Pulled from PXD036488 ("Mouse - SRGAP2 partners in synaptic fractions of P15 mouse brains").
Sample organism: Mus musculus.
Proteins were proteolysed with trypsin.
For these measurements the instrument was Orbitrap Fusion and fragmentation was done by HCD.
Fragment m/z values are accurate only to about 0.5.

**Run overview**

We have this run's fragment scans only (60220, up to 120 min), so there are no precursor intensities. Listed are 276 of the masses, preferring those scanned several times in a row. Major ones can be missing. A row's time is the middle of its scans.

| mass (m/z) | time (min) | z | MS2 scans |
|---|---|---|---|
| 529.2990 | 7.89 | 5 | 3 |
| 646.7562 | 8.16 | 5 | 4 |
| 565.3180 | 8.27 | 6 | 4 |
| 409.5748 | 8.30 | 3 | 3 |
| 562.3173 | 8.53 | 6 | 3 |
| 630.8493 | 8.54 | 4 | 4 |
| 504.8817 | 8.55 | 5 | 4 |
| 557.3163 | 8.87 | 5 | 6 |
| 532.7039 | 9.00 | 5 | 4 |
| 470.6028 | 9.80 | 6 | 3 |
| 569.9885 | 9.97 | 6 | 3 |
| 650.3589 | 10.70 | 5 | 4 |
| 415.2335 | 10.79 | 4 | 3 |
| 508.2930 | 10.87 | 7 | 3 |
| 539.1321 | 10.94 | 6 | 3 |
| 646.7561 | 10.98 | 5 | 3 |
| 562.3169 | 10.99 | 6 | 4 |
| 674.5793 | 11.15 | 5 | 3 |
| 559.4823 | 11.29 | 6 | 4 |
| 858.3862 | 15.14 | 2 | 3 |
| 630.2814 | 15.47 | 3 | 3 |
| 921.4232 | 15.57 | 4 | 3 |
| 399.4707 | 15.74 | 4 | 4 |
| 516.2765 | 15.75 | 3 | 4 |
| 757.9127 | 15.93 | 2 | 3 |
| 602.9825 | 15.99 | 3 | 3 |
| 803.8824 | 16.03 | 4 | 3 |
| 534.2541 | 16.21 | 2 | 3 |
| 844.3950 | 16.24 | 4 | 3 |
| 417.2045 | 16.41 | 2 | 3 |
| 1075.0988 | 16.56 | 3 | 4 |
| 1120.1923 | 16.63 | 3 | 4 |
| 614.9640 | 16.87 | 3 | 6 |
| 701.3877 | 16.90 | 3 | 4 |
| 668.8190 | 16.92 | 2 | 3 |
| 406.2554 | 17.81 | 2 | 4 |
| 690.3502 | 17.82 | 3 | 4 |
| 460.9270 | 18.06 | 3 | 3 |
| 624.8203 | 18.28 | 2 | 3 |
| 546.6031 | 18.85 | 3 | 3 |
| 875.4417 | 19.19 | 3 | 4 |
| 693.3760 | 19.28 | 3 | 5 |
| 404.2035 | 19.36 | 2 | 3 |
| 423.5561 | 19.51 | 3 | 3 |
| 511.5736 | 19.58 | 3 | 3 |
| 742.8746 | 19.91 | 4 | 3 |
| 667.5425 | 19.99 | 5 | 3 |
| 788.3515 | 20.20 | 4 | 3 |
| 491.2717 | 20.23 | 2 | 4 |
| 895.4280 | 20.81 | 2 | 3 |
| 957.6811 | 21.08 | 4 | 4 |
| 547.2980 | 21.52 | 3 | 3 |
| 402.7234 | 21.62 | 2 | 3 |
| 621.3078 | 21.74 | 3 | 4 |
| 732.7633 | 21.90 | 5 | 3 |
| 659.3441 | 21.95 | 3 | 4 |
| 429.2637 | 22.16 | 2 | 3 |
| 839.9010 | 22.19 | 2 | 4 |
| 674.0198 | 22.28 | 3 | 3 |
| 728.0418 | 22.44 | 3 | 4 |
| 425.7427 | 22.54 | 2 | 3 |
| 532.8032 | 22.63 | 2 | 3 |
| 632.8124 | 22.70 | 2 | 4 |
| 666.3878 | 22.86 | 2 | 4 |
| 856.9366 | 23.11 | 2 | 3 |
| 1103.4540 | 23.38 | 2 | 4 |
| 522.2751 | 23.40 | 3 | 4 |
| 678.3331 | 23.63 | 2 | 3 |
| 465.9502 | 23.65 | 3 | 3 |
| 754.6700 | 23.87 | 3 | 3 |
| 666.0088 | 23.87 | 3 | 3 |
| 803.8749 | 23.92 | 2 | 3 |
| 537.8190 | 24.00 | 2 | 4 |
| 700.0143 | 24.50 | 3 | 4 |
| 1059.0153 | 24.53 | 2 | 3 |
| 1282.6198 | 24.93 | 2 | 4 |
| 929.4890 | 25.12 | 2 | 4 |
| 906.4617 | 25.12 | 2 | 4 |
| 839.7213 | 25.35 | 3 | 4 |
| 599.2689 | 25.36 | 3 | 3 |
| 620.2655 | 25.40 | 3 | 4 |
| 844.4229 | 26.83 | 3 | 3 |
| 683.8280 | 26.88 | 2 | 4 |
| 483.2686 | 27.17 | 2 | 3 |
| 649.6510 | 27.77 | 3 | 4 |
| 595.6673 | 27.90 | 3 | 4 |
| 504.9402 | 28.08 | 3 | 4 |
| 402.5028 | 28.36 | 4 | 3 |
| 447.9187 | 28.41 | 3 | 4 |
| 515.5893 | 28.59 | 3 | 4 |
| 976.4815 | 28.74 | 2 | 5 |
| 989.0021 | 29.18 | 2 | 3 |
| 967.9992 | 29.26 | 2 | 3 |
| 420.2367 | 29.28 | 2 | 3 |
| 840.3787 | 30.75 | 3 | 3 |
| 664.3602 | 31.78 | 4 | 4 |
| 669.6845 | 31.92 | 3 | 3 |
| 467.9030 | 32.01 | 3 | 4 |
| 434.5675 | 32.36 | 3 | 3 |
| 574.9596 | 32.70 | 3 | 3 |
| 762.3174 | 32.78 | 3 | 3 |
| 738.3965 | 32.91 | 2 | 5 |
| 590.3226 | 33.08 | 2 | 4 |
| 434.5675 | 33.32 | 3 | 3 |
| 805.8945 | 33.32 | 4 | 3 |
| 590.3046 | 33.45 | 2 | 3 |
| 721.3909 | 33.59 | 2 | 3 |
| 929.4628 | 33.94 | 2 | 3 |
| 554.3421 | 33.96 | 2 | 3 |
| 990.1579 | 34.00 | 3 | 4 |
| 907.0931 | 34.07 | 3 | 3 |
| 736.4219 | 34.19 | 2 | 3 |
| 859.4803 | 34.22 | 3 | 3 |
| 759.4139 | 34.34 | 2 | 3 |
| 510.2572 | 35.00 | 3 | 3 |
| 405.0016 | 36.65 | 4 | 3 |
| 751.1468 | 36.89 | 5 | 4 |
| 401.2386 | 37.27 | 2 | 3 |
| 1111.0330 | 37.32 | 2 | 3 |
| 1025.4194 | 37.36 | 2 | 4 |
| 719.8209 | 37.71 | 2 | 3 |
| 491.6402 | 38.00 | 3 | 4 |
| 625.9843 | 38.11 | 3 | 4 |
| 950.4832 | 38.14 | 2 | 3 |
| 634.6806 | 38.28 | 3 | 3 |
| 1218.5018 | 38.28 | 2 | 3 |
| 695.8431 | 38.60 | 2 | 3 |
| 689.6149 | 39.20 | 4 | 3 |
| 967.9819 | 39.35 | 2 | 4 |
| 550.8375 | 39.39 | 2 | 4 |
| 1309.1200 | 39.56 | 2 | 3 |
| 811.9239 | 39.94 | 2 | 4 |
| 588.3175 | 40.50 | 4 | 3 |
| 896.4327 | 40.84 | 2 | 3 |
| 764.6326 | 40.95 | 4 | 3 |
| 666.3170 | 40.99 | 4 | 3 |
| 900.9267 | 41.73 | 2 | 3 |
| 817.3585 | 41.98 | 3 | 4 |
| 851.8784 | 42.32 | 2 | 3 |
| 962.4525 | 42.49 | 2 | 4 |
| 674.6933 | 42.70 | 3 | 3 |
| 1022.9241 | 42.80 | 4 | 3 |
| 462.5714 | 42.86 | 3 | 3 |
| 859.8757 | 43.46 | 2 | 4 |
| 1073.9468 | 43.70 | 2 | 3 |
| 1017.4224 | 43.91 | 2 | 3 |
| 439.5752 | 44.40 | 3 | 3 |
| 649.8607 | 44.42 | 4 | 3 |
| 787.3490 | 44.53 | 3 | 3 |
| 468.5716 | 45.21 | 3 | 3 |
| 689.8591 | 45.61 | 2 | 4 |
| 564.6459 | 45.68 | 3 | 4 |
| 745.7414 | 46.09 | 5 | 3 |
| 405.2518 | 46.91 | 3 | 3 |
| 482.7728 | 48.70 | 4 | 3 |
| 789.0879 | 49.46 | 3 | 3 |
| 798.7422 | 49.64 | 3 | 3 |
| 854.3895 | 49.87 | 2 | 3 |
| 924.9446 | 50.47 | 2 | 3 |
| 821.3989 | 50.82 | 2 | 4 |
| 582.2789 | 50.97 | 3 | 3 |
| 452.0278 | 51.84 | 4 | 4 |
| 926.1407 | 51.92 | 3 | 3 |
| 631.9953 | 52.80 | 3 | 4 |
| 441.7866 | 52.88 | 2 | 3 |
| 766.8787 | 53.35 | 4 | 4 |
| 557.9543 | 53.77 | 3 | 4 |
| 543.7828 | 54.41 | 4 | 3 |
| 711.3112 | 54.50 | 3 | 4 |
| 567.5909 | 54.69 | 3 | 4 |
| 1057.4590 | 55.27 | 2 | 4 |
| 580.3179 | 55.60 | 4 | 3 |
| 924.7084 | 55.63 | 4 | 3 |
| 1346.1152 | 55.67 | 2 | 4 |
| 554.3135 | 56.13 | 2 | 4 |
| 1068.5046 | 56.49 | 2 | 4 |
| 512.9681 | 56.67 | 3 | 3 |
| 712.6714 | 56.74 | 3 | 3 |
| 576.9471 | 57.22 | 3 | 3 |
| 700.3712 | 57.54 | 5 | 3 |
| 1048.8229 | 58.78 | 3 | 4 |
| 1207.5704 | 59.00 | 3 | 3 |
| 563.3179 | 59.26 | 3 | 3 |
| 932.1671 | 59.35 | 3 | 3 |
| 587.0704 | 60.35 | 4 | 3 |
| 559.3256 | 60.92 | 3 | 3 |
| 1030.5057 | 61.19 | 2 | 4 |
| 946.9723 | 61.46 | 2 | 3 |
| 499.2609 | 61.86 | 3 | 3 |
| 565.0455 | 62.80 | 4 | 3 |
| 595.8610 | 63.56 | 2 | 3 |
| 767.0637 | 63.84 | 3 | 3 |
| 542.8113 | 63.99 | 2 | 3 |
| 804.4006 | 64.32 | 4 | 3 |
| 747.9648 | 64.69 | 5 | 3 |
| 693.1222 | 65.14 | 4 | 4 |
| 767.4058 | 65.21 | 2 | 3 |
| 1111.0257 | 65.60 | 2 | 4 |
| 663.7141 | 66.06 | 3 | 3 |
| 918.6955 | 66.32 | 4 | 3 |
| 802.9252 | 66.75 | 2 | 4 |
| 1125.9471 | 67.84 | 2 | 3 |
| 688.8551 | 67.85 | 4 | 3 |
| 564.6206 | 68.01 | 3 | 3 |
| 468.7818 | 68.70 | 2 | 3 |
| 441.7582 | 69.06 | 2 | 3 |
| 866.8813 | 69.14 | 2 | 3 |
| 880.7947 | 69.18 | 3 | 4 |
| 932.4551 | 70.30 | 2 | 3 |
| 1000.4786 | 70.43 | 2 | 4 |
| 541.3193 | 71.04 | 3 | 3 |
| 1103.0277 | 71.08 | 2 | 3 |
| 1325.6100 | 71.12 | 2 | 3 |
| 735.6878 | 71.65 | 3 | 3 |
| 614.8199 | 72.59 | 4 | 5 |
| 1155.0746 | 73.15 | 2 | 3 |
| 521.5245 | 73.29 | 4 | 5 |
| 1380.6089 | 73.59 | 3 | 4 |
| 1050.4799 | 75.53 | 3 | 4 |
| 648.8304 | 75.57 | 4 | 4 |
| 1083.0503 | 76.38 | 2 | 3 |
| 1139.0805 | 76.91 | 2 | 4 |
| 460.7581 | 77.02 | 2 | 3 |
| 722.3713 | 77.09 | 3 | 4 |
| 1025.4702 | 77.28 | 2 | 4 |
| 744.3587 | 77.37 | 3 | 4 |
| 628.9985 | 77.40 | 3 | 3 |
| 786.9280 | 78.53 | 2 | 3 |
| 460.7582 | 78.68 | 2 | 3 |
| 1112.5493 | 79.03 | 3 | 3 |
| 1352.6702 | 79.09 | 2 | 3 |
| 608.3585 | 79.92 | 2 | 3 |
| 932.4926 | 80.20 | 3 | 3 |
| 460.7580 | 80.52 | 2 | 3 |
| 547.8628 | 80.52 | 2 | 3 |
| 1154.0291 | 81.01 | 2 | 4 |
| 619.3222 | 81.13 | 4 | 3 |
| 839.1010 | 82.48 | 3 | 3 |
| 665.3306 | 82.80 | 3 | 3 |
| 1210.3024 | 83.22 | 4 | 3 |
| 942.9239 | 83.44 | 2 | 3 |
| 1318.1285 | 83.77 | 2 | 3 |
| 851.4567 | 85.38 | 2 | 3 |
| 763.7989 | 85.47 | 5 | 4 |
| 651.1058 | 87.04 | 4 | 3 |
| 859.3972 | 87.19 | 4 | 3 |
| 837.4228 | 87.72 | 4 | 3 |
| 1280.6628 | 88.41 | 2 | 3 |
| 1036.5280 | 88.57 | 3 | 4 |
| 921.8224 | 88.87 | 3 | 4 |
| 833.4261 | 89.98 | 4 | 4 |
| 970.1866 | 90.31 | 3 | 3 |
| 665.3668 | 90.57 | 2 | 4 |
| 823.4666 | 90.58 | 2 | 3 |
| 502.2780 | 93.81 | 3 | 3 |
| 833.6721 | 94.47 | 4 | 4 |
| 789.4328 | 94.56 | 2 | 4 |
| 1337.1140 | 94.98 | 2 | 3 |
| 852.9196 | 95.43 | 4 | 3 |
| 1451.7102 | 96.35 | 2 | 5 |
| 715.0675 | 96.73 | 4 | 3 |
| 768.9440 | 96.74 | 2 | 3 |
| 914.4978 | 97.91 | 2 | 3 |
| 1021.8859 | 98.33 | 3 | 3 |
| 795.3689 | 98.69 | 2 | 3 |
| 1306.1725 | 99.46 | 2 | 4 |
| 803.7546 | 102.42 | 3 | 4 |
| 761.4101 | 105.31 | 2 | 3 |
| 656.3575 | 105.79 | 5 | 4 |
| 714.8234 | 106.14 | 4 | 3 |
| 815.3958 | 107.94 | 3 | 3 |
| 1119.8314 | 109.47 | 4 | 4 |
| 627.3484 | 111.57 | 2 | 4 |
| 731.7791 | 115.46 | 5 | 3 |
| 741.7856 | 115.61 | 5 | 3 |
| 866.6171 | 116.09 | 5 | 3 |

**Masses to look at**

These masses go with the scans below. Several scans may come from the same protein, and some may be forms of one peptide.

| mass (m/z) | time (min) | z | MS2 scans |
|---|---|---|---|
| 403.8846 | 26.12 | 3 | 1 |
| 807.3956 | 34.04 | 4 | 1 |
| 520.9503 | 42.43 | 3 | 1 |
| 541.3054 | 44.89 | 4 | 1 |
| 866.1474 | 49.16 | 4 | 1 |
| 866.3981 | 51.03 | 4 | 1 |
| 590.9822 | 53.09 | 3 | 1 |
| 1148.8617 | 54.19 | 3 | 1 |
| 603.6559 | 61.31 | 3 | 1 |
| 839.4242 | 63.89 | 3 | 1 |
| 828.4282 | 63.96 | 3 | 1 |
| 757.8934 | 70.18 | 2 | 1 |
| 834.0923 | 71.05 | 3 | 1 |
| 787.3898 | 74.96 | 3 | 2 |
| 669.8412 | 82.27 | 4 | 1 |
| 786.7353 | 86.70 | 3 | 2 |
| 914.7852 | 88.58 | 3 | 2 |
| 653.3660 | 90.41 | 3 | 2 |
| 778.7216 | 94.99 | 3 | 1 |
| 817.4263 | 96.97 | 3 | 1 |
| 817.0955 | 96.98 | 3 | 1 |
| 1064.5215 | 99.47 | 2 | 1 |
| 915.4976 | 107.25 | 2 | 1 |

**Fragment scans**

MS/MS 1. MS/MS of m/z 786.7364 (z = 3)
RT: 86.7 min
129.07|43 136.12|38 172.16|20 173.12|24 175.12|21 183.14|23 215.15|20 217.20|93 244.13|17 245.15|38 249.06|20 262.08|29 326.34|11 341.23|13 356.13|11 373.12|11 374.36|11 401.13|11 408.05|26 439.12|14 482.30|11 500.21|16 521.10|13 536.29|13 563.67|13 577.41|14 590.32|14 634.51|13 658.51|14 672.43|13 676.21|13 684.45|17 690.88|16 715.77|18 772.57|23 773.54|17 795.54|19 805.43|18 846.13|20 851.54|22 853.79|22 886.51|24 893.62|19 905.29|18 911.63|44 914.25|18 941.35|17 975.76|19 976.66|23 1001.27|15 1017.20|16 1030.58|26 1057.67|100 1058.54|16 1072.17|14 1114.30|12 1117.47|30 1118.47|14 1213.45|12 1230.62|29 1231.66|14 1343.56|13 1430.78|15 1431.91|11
Interpretation: MIYEDYISILSPKEVSLDSR
Estimated confidence: 99%
Other possibilities: n/a
Ion assignments:
immonium Y: 136.12
y1: 175.12
a2: 217.20
y2-H2O: 244.13
b2: 245.15
y2: 262.08
b3: 408.05
y5: 577.41
y12++: 672.43
y6: 676.21
y13++: 715.77
y14++: 772.57
y7: 805.43
y15++: 853.79
y16++: 911.63
y9: 1030.58
y18++: 1057.67
y19++: 1114.30
y10: 1117.47
y10 13C: 1118.47
y11: 1230.62
y11 13C: 1231.66
y12: 1343.56
y13: 1430.78
y13 13C: 1431.91

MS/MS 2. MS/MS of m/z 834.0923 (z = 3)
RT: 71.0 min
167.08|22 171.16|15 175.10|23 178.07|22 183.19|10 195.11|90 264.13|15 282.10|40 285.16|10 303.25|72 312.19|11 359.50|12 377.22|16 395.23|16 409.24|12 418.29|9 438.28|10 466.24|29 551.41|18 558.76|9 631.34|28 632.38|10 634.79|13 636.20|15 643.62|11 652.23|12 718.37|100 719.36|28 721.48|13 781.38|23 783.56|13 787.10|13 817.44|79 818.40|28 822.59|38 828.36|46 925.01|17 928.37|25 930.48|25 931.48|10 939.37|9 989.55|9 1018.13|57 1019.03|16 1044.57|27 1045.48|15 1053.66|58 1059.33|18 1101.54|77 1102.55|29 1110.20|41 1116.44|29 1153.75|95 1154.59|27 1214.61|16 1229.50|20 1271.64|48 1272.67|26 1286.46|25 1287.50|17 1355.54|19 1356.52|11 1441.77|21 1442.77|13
Interpretation: GHSLAGEEFMGLGLGNLVSGGVDKR
Estimated confidence: 99%
Other possibilities: n/a
Ion assignments:
a2: 167.08
y1: 175.10
b2: 195.11
b3-H2O: 264.13
b3: 282.10
y2-H2O: 285.16
y2: 303.25
b4-H2O: 377.22
b4: 395.23
y8++: 409.24
y3: 418.29
b5: 466.24
y11++: 551.41
b11++: 558.76
y6: 631.34
y6 13C: 632.38
b13-H2O++: 634.79
y13++: 636.20
b7: 652.23
y7: 718.37
y7 13C: 719.36
y15++: 721.48
b8: 781.38
y16++: 787.10
y8: 817.44
y8 13C: 818.40
precursor-H2O+++: 828.36
y18++: 925.01
b9: 928.37
y9: 930.48
y9 13C: 931.48
y19++: 989.55
y20++: 1018.13
y10: 1044.57
y10 13C: 1045.48
y21++: 1053.66
b10: 1059.33
y11: 1101.54
y11 13C: 1102.55
y22++: 1110.20
b11: 1116.44
y23++: 1153.75
y12: 1214.61
b12: 1229.50
y13: 1271.64
y13 13C: 1272.67
b13: 1286.46
b13 13C: 1287.50
y15: 1441.77
y15 13C: 1442.77

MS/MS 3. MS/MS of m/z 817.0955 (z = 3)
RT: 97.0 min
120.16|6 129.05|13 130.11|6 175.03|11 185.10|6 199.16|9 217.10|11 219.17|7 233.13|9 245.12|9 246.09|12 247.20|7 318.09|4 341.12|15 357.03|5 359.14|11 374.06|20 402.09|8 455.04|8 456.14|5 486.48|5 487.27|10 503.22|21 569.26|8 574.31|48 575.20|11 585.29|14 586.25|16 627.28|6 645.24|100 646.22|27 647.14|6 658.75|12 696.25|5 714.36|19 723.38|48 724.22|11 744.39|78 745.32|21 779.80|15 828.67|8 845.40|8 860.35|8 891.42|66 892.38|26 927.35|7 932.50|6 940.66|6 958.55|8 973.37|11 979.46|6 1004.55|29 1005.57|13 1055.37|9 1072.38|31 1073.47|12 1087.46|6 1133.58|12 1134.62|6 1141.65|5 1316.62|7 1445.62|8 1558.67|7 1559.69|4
Interpretation: SGTLNLKQDDPFELFVAATNIR
Estimated confidence: 99%
Other possibilities: n/a
Ion assignments:
immonium F: 120.16
y1: 175.03
b3: 246.09
b4-H2O: 341.12
b4: 359.14
y3: 402.09
y4: 503.22
b6-NH3: 569.26
y5: 574.31
y5 13C: 575.20
b11++: 585.29
b6: 586.25
y6-H2O: 627.28
y6: 645.24
y6 13C: 646.22
b12++: 658.75
b7-H2O: 696.25
b7: 714.36
b13++: 723.38
y7: 744.39
y7 13C: 745.32
b14++: 779.80
y8: 891.42
y8 13C: 892.38
y16++: 932.50
y9: 1004.55
y9 13C: 1005.57
b10-NH3: 1055.37
b10: 1072.38
b10 13C: 1073.47
y10: 1133.58
y10 13C: 1134.62
b12: 1316.62
b13: 1445.62
b14: 1558.67
b14 13C: 1559.69

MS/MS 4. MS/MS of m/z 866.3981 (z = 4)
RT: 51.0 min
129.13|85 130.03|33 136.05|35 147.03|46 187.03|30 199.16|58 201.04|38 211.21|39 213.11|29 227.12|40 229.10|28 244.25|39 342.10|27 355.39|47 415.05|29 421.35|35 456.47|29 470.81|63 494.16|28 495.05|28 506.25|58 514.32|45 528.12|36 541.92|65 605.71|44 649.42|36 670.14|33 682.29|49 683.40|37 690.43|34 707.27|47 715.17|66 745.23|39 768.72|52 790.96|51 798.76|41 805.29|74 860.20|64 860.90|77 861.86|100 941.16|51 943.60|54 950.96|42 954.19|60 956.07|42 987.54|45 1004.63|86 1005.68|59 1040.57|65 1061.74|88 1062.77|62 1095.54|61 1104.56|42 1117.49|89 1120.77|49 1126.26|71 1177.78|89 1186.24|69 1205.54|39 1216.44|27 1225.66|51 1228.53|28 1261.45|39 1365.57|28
Interpretation: KEDAEHMVAAQQDTLDAEIHIETENQGM[+15.9949]YK via the M+2 peak
Estimated confidence: 98%
Other possibilities: n/a
Ion assignments:
y1-H2O: 129.13
immonium Y: 136.05
y1: 147.03
y3++: 229.10
b7++: 421.35
b8++: 470.81
y8++: 494.16
b9++: 506.25
y4: 514.32
b10++: 541.92
y17+++ or b12++: 670.14
y16++: 954.19
y17++: 1004.63
y19++: 1126.26
y21-H2O++: 1216.44
y21++: 1225.66
y10: 1228.53
y22++: 1261.45
y11: 1365.57

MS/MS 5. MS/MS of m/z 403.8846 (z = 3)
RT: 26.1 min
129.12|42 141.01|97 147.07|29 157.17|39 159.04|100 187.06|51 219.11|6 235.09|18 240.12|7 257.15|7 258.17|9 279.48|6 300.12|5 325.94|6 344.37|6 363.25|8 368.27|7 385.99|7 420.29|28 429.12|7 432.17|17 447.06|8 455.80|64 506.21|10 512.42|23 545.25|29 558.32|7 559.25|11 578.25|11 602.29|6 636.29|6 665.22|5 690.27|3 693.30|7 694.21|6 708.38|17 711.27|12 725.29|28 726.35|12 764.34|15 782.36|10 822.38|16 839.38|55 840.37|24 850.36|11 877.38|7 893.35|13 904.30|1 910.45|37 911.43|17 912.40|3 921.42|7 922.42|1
Interpretation: GELANFRFQK
Estimated confidence: 99%
Other possibilities: n/a
Ion assignments:
y1-H2O: 129.12
y1: 147.07
a2: 159.04
b2: 187.06
y2-H2O: 257.15
y2-NH3: 258.17
b3: 300.12
y5++: 363.25
y6++: 420.29
y7++: 455.80
y8++: 512.42
y4: 578.25
y5-NH3: 708.38
y5: 725.29
y5 13C: 726.35
y6-NH3: 822.38
y6: 839.38
y6 13C: 840.37
y7: 910.45
y7 13C: 911.43

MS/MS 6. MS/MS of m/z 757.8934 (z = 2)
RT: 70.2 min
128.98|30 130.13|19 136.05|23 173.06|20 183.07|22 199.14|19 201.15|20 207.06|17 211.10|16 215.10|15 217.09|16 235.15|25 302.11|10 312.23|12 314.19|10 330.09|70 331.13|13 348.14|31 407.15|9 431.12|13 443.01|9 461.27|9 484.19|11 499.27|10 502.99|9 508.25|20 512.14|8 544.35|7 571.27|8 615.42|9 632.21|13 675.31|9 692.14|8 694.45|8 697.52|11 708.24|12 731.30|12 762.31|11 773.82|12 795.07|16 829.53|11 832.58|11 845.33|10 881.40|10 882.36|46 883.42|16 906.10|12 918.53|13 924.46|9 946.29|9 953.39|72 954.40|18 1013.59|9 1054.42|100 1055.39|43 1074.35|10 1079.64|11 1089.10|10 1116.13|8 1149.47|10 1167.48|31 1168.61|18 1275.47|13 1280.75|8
Interpretation: FSLLTASSSITEMK
Estimated confidence: 99%
Other possibilities: n/a
Ion assignments:
y1-H2O: 128.98
a2: 207.06
b2-H2O: 217.09
b2: 235.15
b3-H2O: 330.09
b3: 348.14
y3: 407.15
b4: 461.27
y4: 508.25
b5-H2O: 544.35
y6: 708.24
y8: 882.36
y8 13C: 883.42
y9: 953.39
y9 13C: 954.40
y10: 1054.42
y10 13C: 1055.39
y11: 1167.48
y11 13C: 1168.61
y12: 1280.75

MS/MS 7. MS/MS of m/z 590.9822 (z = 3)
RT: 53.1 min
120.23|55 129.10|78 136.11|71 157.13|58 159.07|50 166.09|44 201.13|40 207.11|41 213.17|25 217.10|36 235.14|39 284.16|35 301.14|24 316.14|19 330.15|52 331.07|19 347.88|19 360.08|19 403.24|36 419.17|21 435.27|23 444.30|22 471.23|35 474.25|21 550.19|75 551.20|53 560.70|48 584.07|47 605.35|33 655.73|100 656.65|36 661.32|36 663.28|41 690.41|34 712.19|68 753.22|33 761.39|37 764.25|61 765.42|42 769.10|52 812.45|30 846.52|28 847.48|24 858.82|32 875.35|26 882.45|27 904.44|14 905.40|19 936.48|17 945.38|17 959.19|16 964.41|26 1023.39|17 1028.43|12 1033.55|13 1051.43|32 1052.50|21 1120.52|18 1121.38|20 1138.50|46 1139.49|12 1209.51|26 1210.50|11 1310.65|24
Against scan 6, the neutral mass is about 256.15 Da heavier. Recurring here: scan 6's b2. Shifted by that mass: scan 6's y3 to 663.28 (y5 here), y4 to 764.25 (y6 here), y6 to 964.41 (y8 here), y8 to 1138.50 (y10 here), y9 to 1209.51 (y11 here).
Interpretation: FSLLTASSSITEMKQK
Estimated confidence: 99%
Other possibilities: n/a
Ion assignments:
immonium F: 120.23
y1-H2O: 129.10
a2: 207.11
b2: 235.14
b3-H2O: 330.15
y3: 403.24
y11++: 605.35
y12++: 655.73
y5: 663.28
y13++: 712.19
y6: 764.25
y14++: 769.10
y15++: 812.45
y8: 964.41
y9: 1051.43
y9 13C: 1052.50
y10-H2O: 1120.52
y10: 1138.50
y10 13C: 1139.49
y11: 1209.51
y11 13C: 1210.50
y12: 1310.65

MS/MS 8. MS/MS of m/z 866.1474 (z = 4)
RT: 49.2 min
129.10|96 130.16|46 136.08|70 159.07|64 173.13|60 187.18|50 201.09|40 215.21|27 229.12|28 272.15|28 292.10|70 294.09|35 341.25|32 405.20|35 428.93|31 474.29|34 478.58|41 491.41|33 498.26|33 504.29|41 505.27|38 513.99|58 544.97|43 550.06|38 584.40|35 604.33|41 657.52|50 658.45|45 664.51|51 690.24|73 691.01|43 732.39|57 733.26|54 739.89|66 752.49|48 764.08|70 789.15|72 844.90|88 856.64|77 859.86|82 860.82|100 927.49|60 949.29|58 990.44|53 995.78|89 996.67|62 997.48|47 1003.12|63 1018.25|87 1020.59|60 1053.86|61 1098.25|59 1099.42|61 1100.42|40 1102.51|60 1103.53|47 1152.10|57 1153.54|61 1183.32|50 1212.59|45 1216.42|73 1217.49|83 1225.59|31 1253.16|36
Interpretation: KEDAEHM[+15.9949]VAAQQDTLDAEIHIETENQGMYK via the M+1 peak
Estimated confidence: 90%
Other possibilities: n/a
Ion assignments:
immonium Y: 136.08
b3++: 187.18
y4: 498.26
y18++: 1053.86
y9: 1099.42
y9 13C: 1100.42
y10: 1212.59
y21++: 1217.49
y22++: 1253.16

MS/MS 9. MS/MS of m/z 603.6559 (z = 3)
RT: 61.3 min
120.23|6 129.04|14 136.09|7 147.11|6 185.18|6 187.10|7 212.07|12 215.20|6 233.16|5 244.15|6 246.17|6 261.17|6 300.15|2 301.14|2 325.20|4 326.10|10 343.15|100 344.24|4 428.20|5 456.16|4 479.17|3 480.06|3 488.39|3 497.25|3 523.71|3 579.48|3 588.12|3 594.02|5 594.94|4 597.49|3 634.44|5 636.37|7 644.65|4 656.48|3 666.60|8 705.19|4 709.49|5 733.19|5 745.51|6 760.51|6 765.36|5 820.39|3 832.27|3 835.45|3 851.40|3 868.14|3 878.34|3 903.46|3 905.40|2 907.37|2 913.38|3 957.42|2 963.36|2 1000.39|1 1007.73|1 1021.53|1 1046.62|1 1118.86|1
Interpretation: [-17.0265]-QQKEIIEHGIELFNK
Estimated confidence: 99%
Other possibilities: n/a
Ion assignments:
immonium F: 120.23
y1-H2O: 129.04
y1: 147.11
a2: 212.07
y2-NH3: 244.15
y5++: 326.10
b4: 497.25
y6-H2O: 745.51
y7: 820.39
y8: 957.42
b9: 1046.62

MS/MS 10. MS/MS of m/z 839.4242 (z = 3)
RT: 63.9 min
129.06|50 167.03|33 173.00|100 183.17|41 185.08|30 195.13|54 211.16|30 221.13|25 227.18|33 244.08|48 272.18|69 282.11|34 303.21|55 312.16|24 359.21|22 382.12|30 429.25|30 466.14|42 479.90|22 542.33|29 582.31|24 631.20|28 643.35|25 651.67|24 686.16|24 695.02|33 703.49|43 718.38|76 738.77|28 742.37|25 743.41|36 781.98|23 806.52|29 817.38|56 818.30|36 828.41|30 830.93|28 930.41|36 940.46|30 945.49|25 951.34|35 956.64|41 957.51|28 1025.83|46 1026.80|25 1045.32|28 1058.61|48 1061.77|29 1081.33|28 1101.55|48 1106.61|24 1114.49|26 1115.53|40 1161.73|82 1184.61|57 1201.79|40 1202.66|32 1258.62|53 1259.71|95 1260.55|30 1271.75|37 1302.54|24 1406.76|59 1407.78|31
Against scan 2, the neutral mass is about 16.00 Da heavier. The peaks in common include scan 2's b5, y2, y6, y7, y8, y9, y11 and y13. Shifted by that mass, divided by the ion's charge: that scan's b13 to 1302.54, y20++ to 1025.83, y21++ to 1061.77, y23++ to 1161.73.
Interpretation: GHSLAGEEFM[+15.9949]GLGLGNLVSGGVDKR
Estimated confidence: 99%
Other possibilities: n/a
Ion assignments:
a2: 167.03
b2: 195.13
b3: 282.11
y2: 303.21
b5: 466.14
y6: 631.20
b13++: 651.67
y7: 718.38
y8: 817.38
y8 13C: 818.30
y9: 930.41
y20++: 1025.83
y21++: 1061.77
y11: 1101.55
b11-H2O: 1114.49
y23++: 1161.73
y13: 1271.75
b13: 1302.54

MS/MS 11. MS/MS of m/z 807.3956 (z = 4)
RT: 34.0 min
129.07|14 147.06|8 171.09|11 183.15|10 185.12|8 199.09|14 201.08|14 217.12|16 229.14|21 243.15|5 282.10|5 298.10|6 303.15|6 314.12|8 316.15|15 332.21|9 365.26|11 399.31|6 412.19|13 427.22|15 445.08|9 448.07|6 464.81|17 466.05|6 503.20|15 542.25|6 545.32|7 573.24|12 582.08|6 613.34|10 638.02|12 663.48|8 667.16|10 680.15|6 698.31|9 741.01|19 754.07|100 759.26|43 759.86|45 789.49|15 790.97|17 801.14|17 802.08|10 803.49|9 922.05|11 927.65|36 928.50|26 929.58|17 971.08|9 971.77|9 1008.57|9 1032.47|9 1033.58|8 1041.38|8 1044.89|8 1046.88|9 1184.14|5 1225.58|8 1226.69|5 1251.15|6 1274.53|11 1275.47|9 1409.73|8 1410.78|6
Interpretation: LDSEPSETAKESSDNQPPSPSLPEELKGQK via the M+2 peak
Estimated confidence: 95%
Other possibilities: n/a
Ion assignments:
y1-H2O: 129.07
y1: 147.06
a2: 201.08
b2: 229.14
b3-H2O: 298.10
y3-H2O: 314.12
b3: 316.15
y3: 332.21
b4-H2O: 427.22
b4: 445.08
y8++: 464.81
b5: 542.25
y5: 573.24
y11++: 613.34
b12++: 638.02
y19+++: 680.15
y14++: 754.07
y21-H2O+++: 759.86
y22+++: 789.49
y26+++: 927.65
y11: 1225.58
y11 13C: 1226.69
b12: 1274.53
b12 13C: 1275.47
y13: 1409.73
y13 13C: 1410.78

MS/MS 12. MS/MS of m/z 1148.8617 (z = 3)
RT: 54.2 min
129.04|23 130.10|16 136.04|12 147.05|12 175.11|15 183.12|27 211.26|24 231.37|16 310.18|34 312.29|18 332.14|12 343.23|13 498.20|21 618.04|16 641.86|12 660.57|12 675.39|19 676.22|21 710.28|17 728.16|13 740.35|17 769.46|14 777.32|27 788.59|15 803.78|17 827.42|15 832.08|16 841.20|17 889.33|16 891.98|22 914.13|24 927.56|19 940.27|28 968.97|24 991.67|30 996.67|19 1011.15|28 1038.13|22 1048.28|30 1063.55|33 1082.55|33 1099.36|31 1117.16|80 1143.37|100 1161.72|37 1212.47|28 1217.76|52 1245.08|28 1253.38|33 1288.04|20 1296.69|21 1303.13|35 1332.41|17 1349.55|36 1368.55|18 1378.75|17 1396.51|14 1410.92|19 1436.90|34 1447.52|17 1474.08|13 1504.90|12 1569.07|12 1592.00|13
Interpretation: KEDAEHMVAAQQDTLDAEIHIETENQGMYK
Estimated confidence: 99%
Other possibilities: n/a
Ion assignments:
y1-H2O: 129.04
immonium Y: 136.04
y1: 147.05
y2: 310.18
y4: 498.20
y11++: 675.39
b6: 710.28
y6: 740.35
y20+++: 788.59
y14++: 832.08
b7: 841.20
y15++: 889.33
b16++: 891.98
b17++: 927.56
b8: 940.27
b18++: 991.67
y17++: 996.67
b19++: 1048.28
y28+++: 1063.55
b10: 1082.55
y9: 1099.36
b20++: 1117.16
y10: 1212.47
y21++: 1217.76
y22++: 1253.38
y11: 1349.55
y24++: 1368.55
y25++: 1436.90
b26++: 1474.08

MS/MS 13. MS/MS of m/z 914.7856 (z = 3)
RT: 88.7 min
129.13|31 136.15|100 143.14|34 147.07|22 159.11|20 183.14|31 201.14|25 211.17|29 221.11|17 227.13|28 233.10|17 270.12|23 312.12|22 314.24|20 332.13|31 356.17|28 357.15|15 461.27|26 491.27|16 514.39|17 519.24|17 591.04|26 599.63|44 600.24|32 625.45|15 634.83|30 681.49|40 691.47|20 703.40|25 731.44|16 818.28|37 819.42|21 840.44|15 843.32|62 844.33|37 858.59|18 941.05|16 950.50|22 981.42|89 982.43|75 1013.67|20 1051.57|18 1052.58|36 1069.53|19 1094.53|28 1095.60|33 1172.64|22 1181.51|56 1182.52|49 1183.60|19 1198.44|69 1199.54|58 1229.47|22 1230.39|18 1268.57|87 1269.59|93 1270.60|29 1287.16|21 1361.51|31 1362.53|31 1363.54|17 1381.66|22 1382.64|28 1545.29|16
Interpretation: GINDSKDLPEEYLSSIYDEIEGKK
Estimated confidence: 99%
Other possibilities: n/a
Ion assignments:
immonium Y: 136.15
a2 or b3++: 143.14
y1: 147.07
y3: 332.13
y4: 461.27
y8++: 491.27
b11++: 599.63
y11++: 634.83
b12++: 681.49
y12++: 691.47
y6: 703.40
y7: 818.28
y7 13C: 819.42
b8: 843.32
b8 13C: 844.33
y16++: 950.50
y8: 981.42
b10: 1069.53
y9: 1094.53
y10: 1181.51
y10 13C: 1182.52
b11: 1198.44
b11 13C: 1199.54
y21++: 1229.47
y11: 1268.57
b12: 1361.51
b12 13C: 1362.53
y12: 1381.66

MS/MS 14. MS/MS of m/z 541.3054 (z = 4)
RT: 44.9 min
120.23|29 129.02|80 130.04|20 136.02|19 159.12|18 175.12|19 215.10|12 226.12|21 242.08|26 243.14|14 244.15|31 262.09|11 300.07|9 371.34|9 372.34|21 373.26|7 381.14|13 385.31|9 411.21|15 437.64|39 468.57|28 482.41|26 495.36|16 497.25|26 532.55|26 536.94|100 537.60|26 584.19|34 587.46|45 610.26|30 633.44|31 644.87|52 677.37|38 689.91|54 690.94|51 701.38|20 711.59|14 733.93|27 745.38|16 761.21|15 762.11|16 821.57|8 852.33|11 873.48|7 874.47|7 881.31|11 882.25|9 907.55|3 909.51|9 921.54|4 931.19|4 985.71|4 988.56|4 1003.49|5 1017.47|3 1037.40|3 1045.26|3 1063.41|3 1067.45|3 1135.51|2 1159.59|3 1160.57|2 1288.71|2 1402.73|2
Interpretation: [-17.0265]-QQKEIIEHGIELFNKKPK
Estimated confidence: 99%
Other possibilities: n/a
Ion assignments:
immonium F: 120.23
y1-H2O: 129.02
y2-H2O: 226.12
y2: 244.15
y3: 372.34
y3 13C: 373.26
y11+++ or y7++: 437.64
y4-H2O: 482.41
b8++: 495.36
b4: 497.25
precursor-H2O++++: 536.94
y10++: 587.46
b5: 610.26
b11++: 644.87
b12++: 701.38
y12-H2O++: 711.59
b7: 852.33
y8-H2O: 985.71
y8: 1003.49
b10: 1159.59
b10 13C: 1160.57
b11: 1288.71

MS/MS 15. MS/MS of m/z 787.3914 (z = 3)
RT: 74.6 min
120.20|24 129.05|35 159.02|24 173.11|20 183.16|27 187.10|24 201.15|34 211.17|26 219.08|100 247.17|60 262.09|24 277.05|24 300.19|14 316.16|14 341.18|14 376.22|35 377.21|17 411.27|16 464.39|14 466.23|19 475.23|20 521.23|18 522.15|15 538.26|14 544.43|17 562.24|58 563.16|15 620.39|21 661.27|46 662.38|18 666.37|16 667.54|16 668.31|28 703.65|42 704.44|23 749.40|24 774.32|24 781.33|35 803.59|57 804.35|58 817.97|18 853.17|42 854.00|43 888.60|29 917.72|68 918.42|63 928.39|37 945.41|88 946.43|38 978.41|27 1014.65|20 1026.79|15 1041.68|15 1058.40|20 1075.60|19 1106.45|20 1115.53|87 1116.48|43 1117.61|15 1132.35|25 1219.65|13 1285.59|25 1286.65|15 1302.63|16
Against scan 10, this peptide measures about 156.10 Da lighter. The peaks in common include scan 10's b5 and b13. Shifted by that mass: scan 10's y6 to 475.23 (y5 here), y7 to 562.24 (y6 here), y8 to 661.27 (y7 here), y9 to 774.32 (y8 here), y11 to 945.41 (y10 here).
Interpretation: GHSLAGEEFM[+15.9949]GLGLGNLVSGGVDK
Estimated confidence: 99%
Other possibilities: n/a
Ion assignments:
y1-H2O: 129.05
y2: 262.09
b5: 466.23
y5: 475.23
b10++: 538.26
y6: 562.24
y6 13C: 563.16
y7: 661.27
y7 13C: 662.38
y8: 774.32
b8: 781.33
b9: 928.39
y10: 945.41
y10 13C: 946.43
y11 or b10-NH3: 1058.40
y12: 1115.53
y12 13C: 1116.48
b11: 1132.35
y14: 1285.59
y14 13C: 1286.65
b13: 1302.63

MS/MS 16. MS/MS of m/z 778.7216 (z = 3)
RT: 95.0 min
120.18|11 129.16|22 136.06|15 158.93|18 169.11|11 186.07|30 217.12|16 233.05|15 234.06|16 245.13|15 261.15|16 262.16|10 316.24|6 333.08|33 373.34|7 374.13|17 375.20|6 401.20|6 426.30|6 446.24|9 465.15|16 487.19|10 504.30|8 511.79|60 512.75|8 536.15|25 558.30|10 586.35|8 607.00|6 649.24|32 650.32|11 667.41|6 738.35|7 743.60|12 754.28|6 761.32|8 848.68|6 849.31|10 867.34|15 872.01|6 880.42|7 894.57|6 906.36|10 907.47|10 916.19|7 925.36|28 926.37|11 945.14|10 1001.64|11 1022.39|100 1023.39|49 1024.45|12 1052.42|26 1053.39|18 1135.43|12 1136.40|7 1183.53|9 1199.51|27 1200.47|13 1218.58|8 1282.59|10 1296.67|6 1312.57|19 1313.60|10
Interpretation: ANFIEADKYFLPFELACQSK
Estimated confidence: 99%
Other possibilities: n/a
Ion assignments:
immonium Y: 136.06
b2: 186.07
y4++: 233.05
y2: 234.06
b3: 333.08
b4: 446.24
y4: 465.15
y9++: 511.79
y5: 536.15
y6: 649.24
y6 13C: 650.32
y15++: 880.42
y8: 925.36
y8 13C: 926.37
y16++: 945.14
y17++: 1001.64
y9: 1022.39
y9 13C: 1023.39
b9: 1052.42
b9 13C: 1053.39
y10: 1135.43
y10 13C: 1136.40
b10: 1199.51
b10 13C: 1200.47
y11: 1282.59
b11: 1312.57
b11 13C: 1313.60

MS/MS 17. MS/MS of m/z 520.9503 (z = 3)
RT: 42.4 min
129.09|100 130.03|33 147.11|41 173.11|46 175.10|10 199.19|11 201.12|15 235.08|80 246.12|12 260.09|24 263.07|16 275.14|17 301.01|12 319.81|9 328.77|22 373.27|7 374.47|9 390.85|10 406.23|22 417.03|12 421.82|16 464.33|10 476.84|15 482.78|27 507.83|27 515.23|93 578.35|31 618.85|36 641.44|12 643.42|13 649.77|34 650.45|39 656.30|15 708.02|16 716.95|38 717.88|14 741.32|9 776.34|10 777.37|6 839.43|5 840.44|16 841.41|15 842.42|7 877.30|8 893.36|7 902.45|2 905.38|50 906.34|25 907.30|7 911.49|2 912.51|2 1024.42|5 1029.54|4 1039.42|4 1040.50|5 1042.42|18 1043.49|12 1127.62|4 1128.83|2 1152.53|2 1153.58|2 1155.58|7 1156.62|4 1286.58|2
Interpretation: DFLRPFEHIMKK
Estimated confidence: 99%
Other possibilities: n/a
Ion assignments:
y1-H2O: 129.09
y1: 147.11
a2: 235.08
y4++: 260.09
b2: 263.07
y2: 275.14
y5++: 328.77
y3: 406.23
y11+++: 482.78
b9++: 578.35
y10++: 649.77
y5: 656.30
b11++: 708.02
b6: 776.34
b6 13C: 777.37
b7: 905.38
b7 13C: 906.34
b8-H2O: 1024.42
y8: 1029.54
b8: 1042.42
b8 13C: 1043.49
b9: 1155.58
b9 13C: 1156.62
b10: 1286.58

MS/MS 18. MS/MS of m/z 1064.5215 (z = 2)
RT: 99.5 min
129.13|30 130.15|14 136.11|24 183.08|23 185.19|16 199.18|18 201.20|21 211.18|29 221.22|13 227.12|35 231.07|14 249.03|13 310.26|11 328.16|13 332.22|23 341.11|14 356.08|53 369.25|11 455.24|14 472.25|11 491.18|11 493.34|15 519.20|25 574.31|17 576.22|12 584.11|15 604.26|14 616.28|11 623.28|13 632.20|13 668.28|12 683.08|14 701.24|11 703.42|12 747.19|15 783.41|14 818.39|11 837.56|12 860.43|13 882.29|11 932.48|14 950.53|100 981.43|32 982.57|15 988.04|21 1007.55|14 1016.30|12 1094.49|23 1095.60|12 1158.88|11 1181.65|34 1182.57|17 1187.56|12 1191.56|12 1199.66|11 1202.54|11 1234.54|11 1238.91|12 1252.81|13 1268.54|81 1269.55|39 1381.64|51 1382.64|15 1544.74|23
Against scan 13, this peptide measures about 614.31 Da lighter. Recurring here: scan 13's y6, y7, y8, y9, y10, y11, y12 and y16++. Moved by the same mass: that scan's b10 to 455.24 (b4 here), b11 to 584.11 (b5 here), b12 to 747.19 (b6 here).
Interpretation: DLPEEYLSSIYDEIEGKK
Estimated confidence: 99%
Other possibilities: n/a
Ion assignments:
y1-H2O: 129.13
immonium Y: 136.11
a2: 201.20
y3: 332.22
b4: 455.24
y5: 574.31
b5: 584.11
y6: 703.42
b6: 747.19
y7: 818.39
y14++: 837.56
b7: 860.43
y16++: 950.53
y8: 981.43
y8 13C: 982.57
y9: 1094.49
y9 13C: 1095.60
y10: 1181.65
y10 13C: 1182.57
y11: 1268.54
y11 13C: 1269.55
y12: 1381.64
y12 13C: 1382.64
y13: 1544.74

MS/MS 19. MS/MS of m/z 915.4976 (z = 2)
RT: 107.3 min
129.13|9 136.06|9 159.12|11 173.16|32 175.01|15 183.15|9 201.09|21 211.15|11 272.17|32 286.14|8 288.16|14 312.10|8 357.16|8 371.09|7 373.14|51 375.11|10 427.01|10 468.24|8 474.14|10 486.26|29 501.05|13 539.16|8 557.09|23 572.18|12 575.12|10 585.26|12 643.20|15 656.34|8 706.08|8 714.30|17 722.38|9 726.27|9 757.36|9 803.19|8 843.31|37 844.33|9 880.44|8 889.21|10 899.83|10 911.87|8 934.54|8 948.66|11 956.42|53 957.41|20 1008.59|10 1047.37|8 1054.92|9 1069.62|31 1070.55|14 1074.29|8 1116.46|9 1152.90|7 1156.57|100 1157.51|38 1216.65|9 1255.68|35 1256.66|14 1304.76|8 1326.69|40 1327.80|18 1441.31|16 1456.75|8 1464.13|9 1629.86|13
Interpretation: TVSSEAVSLLEEVITPR
Estimated confidence: 99%
Other possibilities: n/a
Ion assignments:
a2: 173.16
y1: 175.01
b2-H2O: 183.15
b2: 201.09
y2: 272.17
b3: 288.16
b4-H2O: 357.16
y3: 373.14
b4: 375.11
y4-H2O: 468.24
y4: 486.26
b6-H2O: 557.09
b6: 575.12
y5: 585.26
b7-H2O: 656.34
y6: 714.30
y7: 843.31
y7 13C: 844.33
y8: 956.42
y8 13C: 957.41
y9: 1069.62
y9 13C: 1070.55
b11: 1116.46
y10: 1156.57
y10 13C: 1157.51
y11: 1255.68
y11 13C: 1256.66
y12: 1326.69
y12 13C: 1327.80
y15: 1629.86

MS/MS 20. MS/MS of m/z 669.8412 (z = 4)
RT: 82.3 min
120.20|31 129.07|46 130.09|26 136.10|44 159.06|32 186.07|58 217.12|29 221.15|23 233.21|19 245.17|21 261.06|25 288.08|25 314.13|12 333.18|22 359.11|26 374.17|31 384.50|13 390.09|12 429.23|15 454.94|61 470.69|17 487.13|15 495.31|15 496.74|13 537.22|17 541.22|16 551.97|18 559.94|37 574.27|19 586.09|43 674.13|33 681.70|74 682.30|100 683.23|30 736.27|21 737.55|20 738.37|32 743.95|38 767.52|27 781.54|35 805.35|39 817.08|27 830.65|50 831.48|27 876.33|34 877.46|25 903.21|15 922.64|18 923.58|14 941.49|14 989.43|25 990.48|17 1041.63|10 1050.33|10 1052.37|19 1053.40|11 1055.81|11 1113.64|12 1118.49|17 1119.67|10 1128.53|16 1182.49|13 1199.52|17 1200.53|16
Interpretation: ANFIEADKYFLPFELACQSKSPR via the M+2 peak
Estimated confidence: 99%
Other possibilities: n/a
Ion assignments:
immonium F: 120.20
immonium Y: 136.10
b2: 186.07
b3: 333.18
y3: 359.11
b4-NH3: 429.23
y12+++: 454.94
y4: 487.13
y9++: 495.31
y10++: 559.94
y5: 574.27
y12++: 682.30
y13++: 738.37
y19+++: 743.95
y20+++: 781.54
y7: 805.35
y21+++: 830.65
y8: 876.33
y9: 989.43
y9 13C: 990.48
y18++: 1050.33
b9: 1052.37
b9 13C: 1053.40
y10: 1118.49
y10 13C: 1119.67
b10-NH3: 1182.49
b10: 1199.52
b10 13C: 1200.53

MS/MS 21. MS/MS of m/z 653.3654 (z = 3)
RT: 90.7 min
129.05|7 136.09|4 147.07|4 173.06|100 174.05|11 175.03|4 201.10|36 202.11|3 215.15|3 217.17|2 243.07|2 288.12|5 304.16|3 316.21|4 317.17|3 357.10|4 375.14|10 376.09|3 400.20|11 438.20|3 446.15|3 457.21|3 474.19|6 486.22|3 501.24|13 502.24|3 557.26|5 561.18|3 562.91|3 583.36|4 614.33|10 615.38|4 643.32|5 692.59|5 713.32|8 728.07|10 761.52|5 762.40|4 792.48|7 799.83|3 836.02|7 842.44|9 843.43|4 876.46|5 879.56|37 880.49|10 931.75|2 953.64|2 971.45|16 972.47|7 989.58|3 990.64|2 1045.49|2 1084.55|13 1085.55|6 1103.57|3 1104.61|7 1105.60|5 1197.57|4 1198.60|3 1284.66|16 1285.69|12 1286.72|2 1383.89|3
Compared with scan 19, this peptide measures about 128.09 Da heavier. Shared peaks include scan 19's b2, b3 and b4. Shifted by that mass: that scan's y2 to 400.20 (y3 here), y3 to 501.24 (y4 here), y4 to 614.33 (y5 here), y5 to 713.32 (y6 here), y6 to 842.44 (y7 here).
Interpretation: TVSSEAVSLLEEVITPRK
Estimated confidence: 99%
Other possibilities: n/a
Ion assignments:
y1-H2O: 129.05
y1: 147.07
a2: 173.06
b2: 201.10
b3: 288.12
b4: 375.14
b4 13C: 376.09
y3: 400.20
y4: 501.24
y4 13C: 502.24
b6-H2O: 557.26
y5: 614.33
y5 13C: 615.38
y12++: 692.59
y6: 713.32
y13++: 728.07
y14++: 792.48
y15++: 836.02
y7: 842.44
y7 13C: 843.43
y16++: 879.56
y8: 971.45
y8 13C: 972.47
y9: 1084.55
y9 13C: 1085.55
y10: 1197.57
y10 13C: 1198.60
y11: 1284.66
y11 13C: 1285.69
y12: 1383.89

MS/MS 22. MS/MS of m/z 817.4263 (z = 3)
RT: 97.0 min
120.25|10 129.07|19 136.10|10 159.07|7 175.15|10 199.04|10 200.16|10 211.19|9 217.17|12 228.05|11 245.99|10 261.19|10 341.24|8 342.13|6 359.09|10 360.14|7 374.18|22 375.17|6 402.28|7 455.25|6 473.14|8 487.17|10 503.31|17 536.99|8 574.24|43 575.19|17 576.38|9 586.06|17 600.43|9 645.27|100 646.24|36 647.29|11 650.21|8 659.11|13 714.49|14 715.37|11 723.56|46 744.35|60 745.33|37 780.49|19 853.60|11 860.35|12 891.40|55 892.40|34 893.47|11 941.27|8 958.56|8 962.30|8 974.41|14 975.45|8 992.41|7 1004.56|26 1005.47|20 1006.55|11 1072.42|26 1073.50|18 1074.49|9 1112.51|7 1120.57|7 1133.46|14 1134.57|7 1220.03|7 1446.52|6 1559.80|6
Relative to scan 3, the neutral mass is about 0.99 Da heavier. Shared peaks include that scan's y3, y4, y5, y6, y7, y8, y9 and y10.
Interpretation: SGTLNLKQ[+0.9840]DDPFELFVAATNIR
Estimated confidence: 85%
Other possibilities: SGTLN[+0.9840]LKQDDPFELFVAATNIR (prob. 5%)
Ion assignments (best match):
immonium F: 120.25
y1: 175.15
b3-H2O: 228.05
b3: 245.99
b4-H2O: 341.24
b4: 359.09
y3: 402.28
b5-H2O: 455.25
b5: 473.14
y4: 503.31
y5: 574.24
y5 13C: 575.19
b11++ or b6: 586.06
y6: 645.27
y6 13C: 646.24
b12-H2O++: 650.21
b12++: 659.11
b7: 714.49
b13++: 723.56
y7: 744.35
y7 13C: 745.33
b14++: 780.49
y8: 891.40
y8 13C: 892.40
b9-NH3: 941.27
b9: 958.56
b18++: 974.41
y9: 1004.56
y9 13C: 1005.47
y10: 1133.46
y10 13C: 1134.57
b13: 1446.52
b14: 1559.80

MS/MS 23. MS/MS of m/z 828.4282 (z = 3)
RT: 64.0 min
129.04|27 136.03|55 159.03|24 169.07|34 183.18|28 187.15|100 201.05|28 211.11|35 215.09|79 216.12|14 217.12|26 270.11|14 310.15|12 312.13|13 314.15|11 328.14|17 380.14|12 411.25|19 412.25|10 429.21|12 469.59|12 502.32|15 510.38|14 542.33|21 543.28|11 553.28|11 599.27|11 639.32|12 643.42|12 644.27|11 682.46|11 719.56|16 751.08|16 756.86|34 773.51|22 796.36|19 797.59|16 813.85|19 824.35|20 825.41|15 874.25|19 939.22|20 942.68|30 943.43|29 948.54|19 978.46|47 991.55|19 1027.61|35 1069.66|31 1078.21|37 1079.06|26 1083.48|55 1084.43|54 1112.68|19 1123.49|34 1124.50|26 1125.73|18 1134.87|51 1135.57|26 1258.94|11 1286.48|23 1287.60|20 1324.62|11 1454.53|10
Interpretation: TLITVAHTDGN[+0.9840]YLGNSWHEILK
Estimated confidence: 60%
Other possibilities: TLITVAHTDGNYLGNSWHEILK via the M+1 peak (prob. 15%)
Ion assignments (best match):
y1-H2O: 129.04
immonium Y: 136.03
immonium W: 159.03
a2: 187.15
b2: 215.09
b3-H2O: 310.15
b3: 328.14
b4-H2O: 411.25
b4: 429.21
y4: 502.32
b5-H2O: 510.38
y9++: 542.33
b6: 599.27
y5: 639.32
y19+++: 719.56
y14++: 824.35
y15++: 874.25
y16++: 942.68
y17++: 978.46
b18++ or b10-H2O: 991.55
y18++: 1027.61
y19-H2O++: 1069.66
y19++: 1078.21
y9: 1083.48
b20++: 1112.68
y20++: 1134.87

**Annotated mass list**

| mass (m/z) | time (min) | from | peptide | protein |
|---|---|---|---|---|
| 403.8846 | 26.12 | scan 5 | GELANFRFQK | Arfgef2 (or a close relative) |
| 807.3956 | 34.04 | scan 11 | LDSEPSETAKESSDNQPPSPSLPEELKGQK via the M+2 peak | Cracd |
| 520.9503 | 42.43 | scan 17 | DFLRPFEHIMKK | Arfgef2 |
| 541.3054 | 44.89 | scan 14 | [-17.0265]-QQKEIIEHGIELFNKKPK | Arfgef2 |
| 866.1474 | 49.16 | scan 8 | KEDAEHM[+15.9949]VAAQQDTLDAEIHIETENQGMYK via the M+1 peak | Arfgef2 |
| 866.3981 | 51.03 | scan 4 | KEDAEHMVAAQQDTLDAEIHIETENQGM[+15.9949]YK via the M+2 peak | Arfgef2 |
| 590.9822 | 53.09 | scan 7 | FSLLTASSSITEMKQK | Arfgef2 |
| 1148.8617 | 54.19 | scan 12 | KEDAEHMVAAQQDTLDAEIHIETENQGMYK | Arfgef2 |
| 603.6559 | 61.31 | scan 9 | [-17.0265]-QQKEIIEHGIELFNK | Arfgef2 |
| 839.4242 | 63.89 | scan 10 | GHSLAGEEFM[+15.9949]GLGLGNLVSGGVDKR | Arfgef2 |
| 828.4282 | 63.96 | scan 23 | TLITVAHTDGN[+0.9840]YLGNSWHEILK (uncertain) | Arfgef2 (or a close relative), if the peptide is right |
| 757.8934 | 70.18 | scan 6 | FSLLTASSSITEMK | Arfgef2 |
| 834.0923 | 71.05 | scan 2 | GHSLAGEEFMGLGLGNLVSGGVDKR | Arfgef2 |
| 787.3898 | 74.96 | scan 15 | GHSLAGEEFM[+15.9949]GLGLGNLVSGGVDK | Arfgef2 |
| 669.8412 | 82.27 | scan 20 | ANFIEADKYFLPFELACQSKSPR via the M+2 peak | Arfgef2 |
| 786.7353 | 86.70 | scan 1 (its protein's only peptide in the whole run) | MIYEDYISILSPKEVSLDSR | Rgs17 (rests on one peptide) |
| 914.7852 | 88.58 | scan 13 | GINDSKDLPEEYLSSIYDEIEGKK | Arfgef2 |
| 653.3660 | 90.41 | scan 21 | TVSSEAVSLLEEVITPRK | Nat10 |
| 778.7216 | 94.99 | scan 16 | ANFIEADKYFLPFELACQSK | Arfgef2 |
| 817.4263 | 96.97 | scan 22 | SGTLNLKQ[+0.9840]DDPFELFVAATNIR (site uncertain) | Nat10 |
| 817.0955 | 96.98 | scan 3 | SGTLNLKQDDPFELFVAATNIR | Nat10 |
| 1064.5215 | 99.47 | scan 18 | DLPEEYLSSIYDEIEGKK | Arfgef2 |
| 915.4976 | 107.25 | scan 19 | TVSSEAVSLLEEVITPR | Nat10 |

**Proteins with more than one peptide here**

- Scans 2, 4, 5, 6, 7, 8, 9, 10, 12, 13, 14, 15, 16, 17, 18 and 20: 13 peptides of Brefeldin A-inhibited guanine nucleotide-exchange protein 2 (Arfgef2, A2A5R2). These scans cover residues 60-82, 649-666, 810-833, 958-973, 1034-1058, 1179-1200 and 1582-1611 of its 1792 residues. 1 of the peptides could also come from a close relative. Scan 23 may belong here too.
- Scans 3, 19, 21 and 22: 3 peptides of RNA cytidine acetyltransferase (Nat10, Q8K224). These scans cover residues 82-103 and 672-689 of its 1024 residues.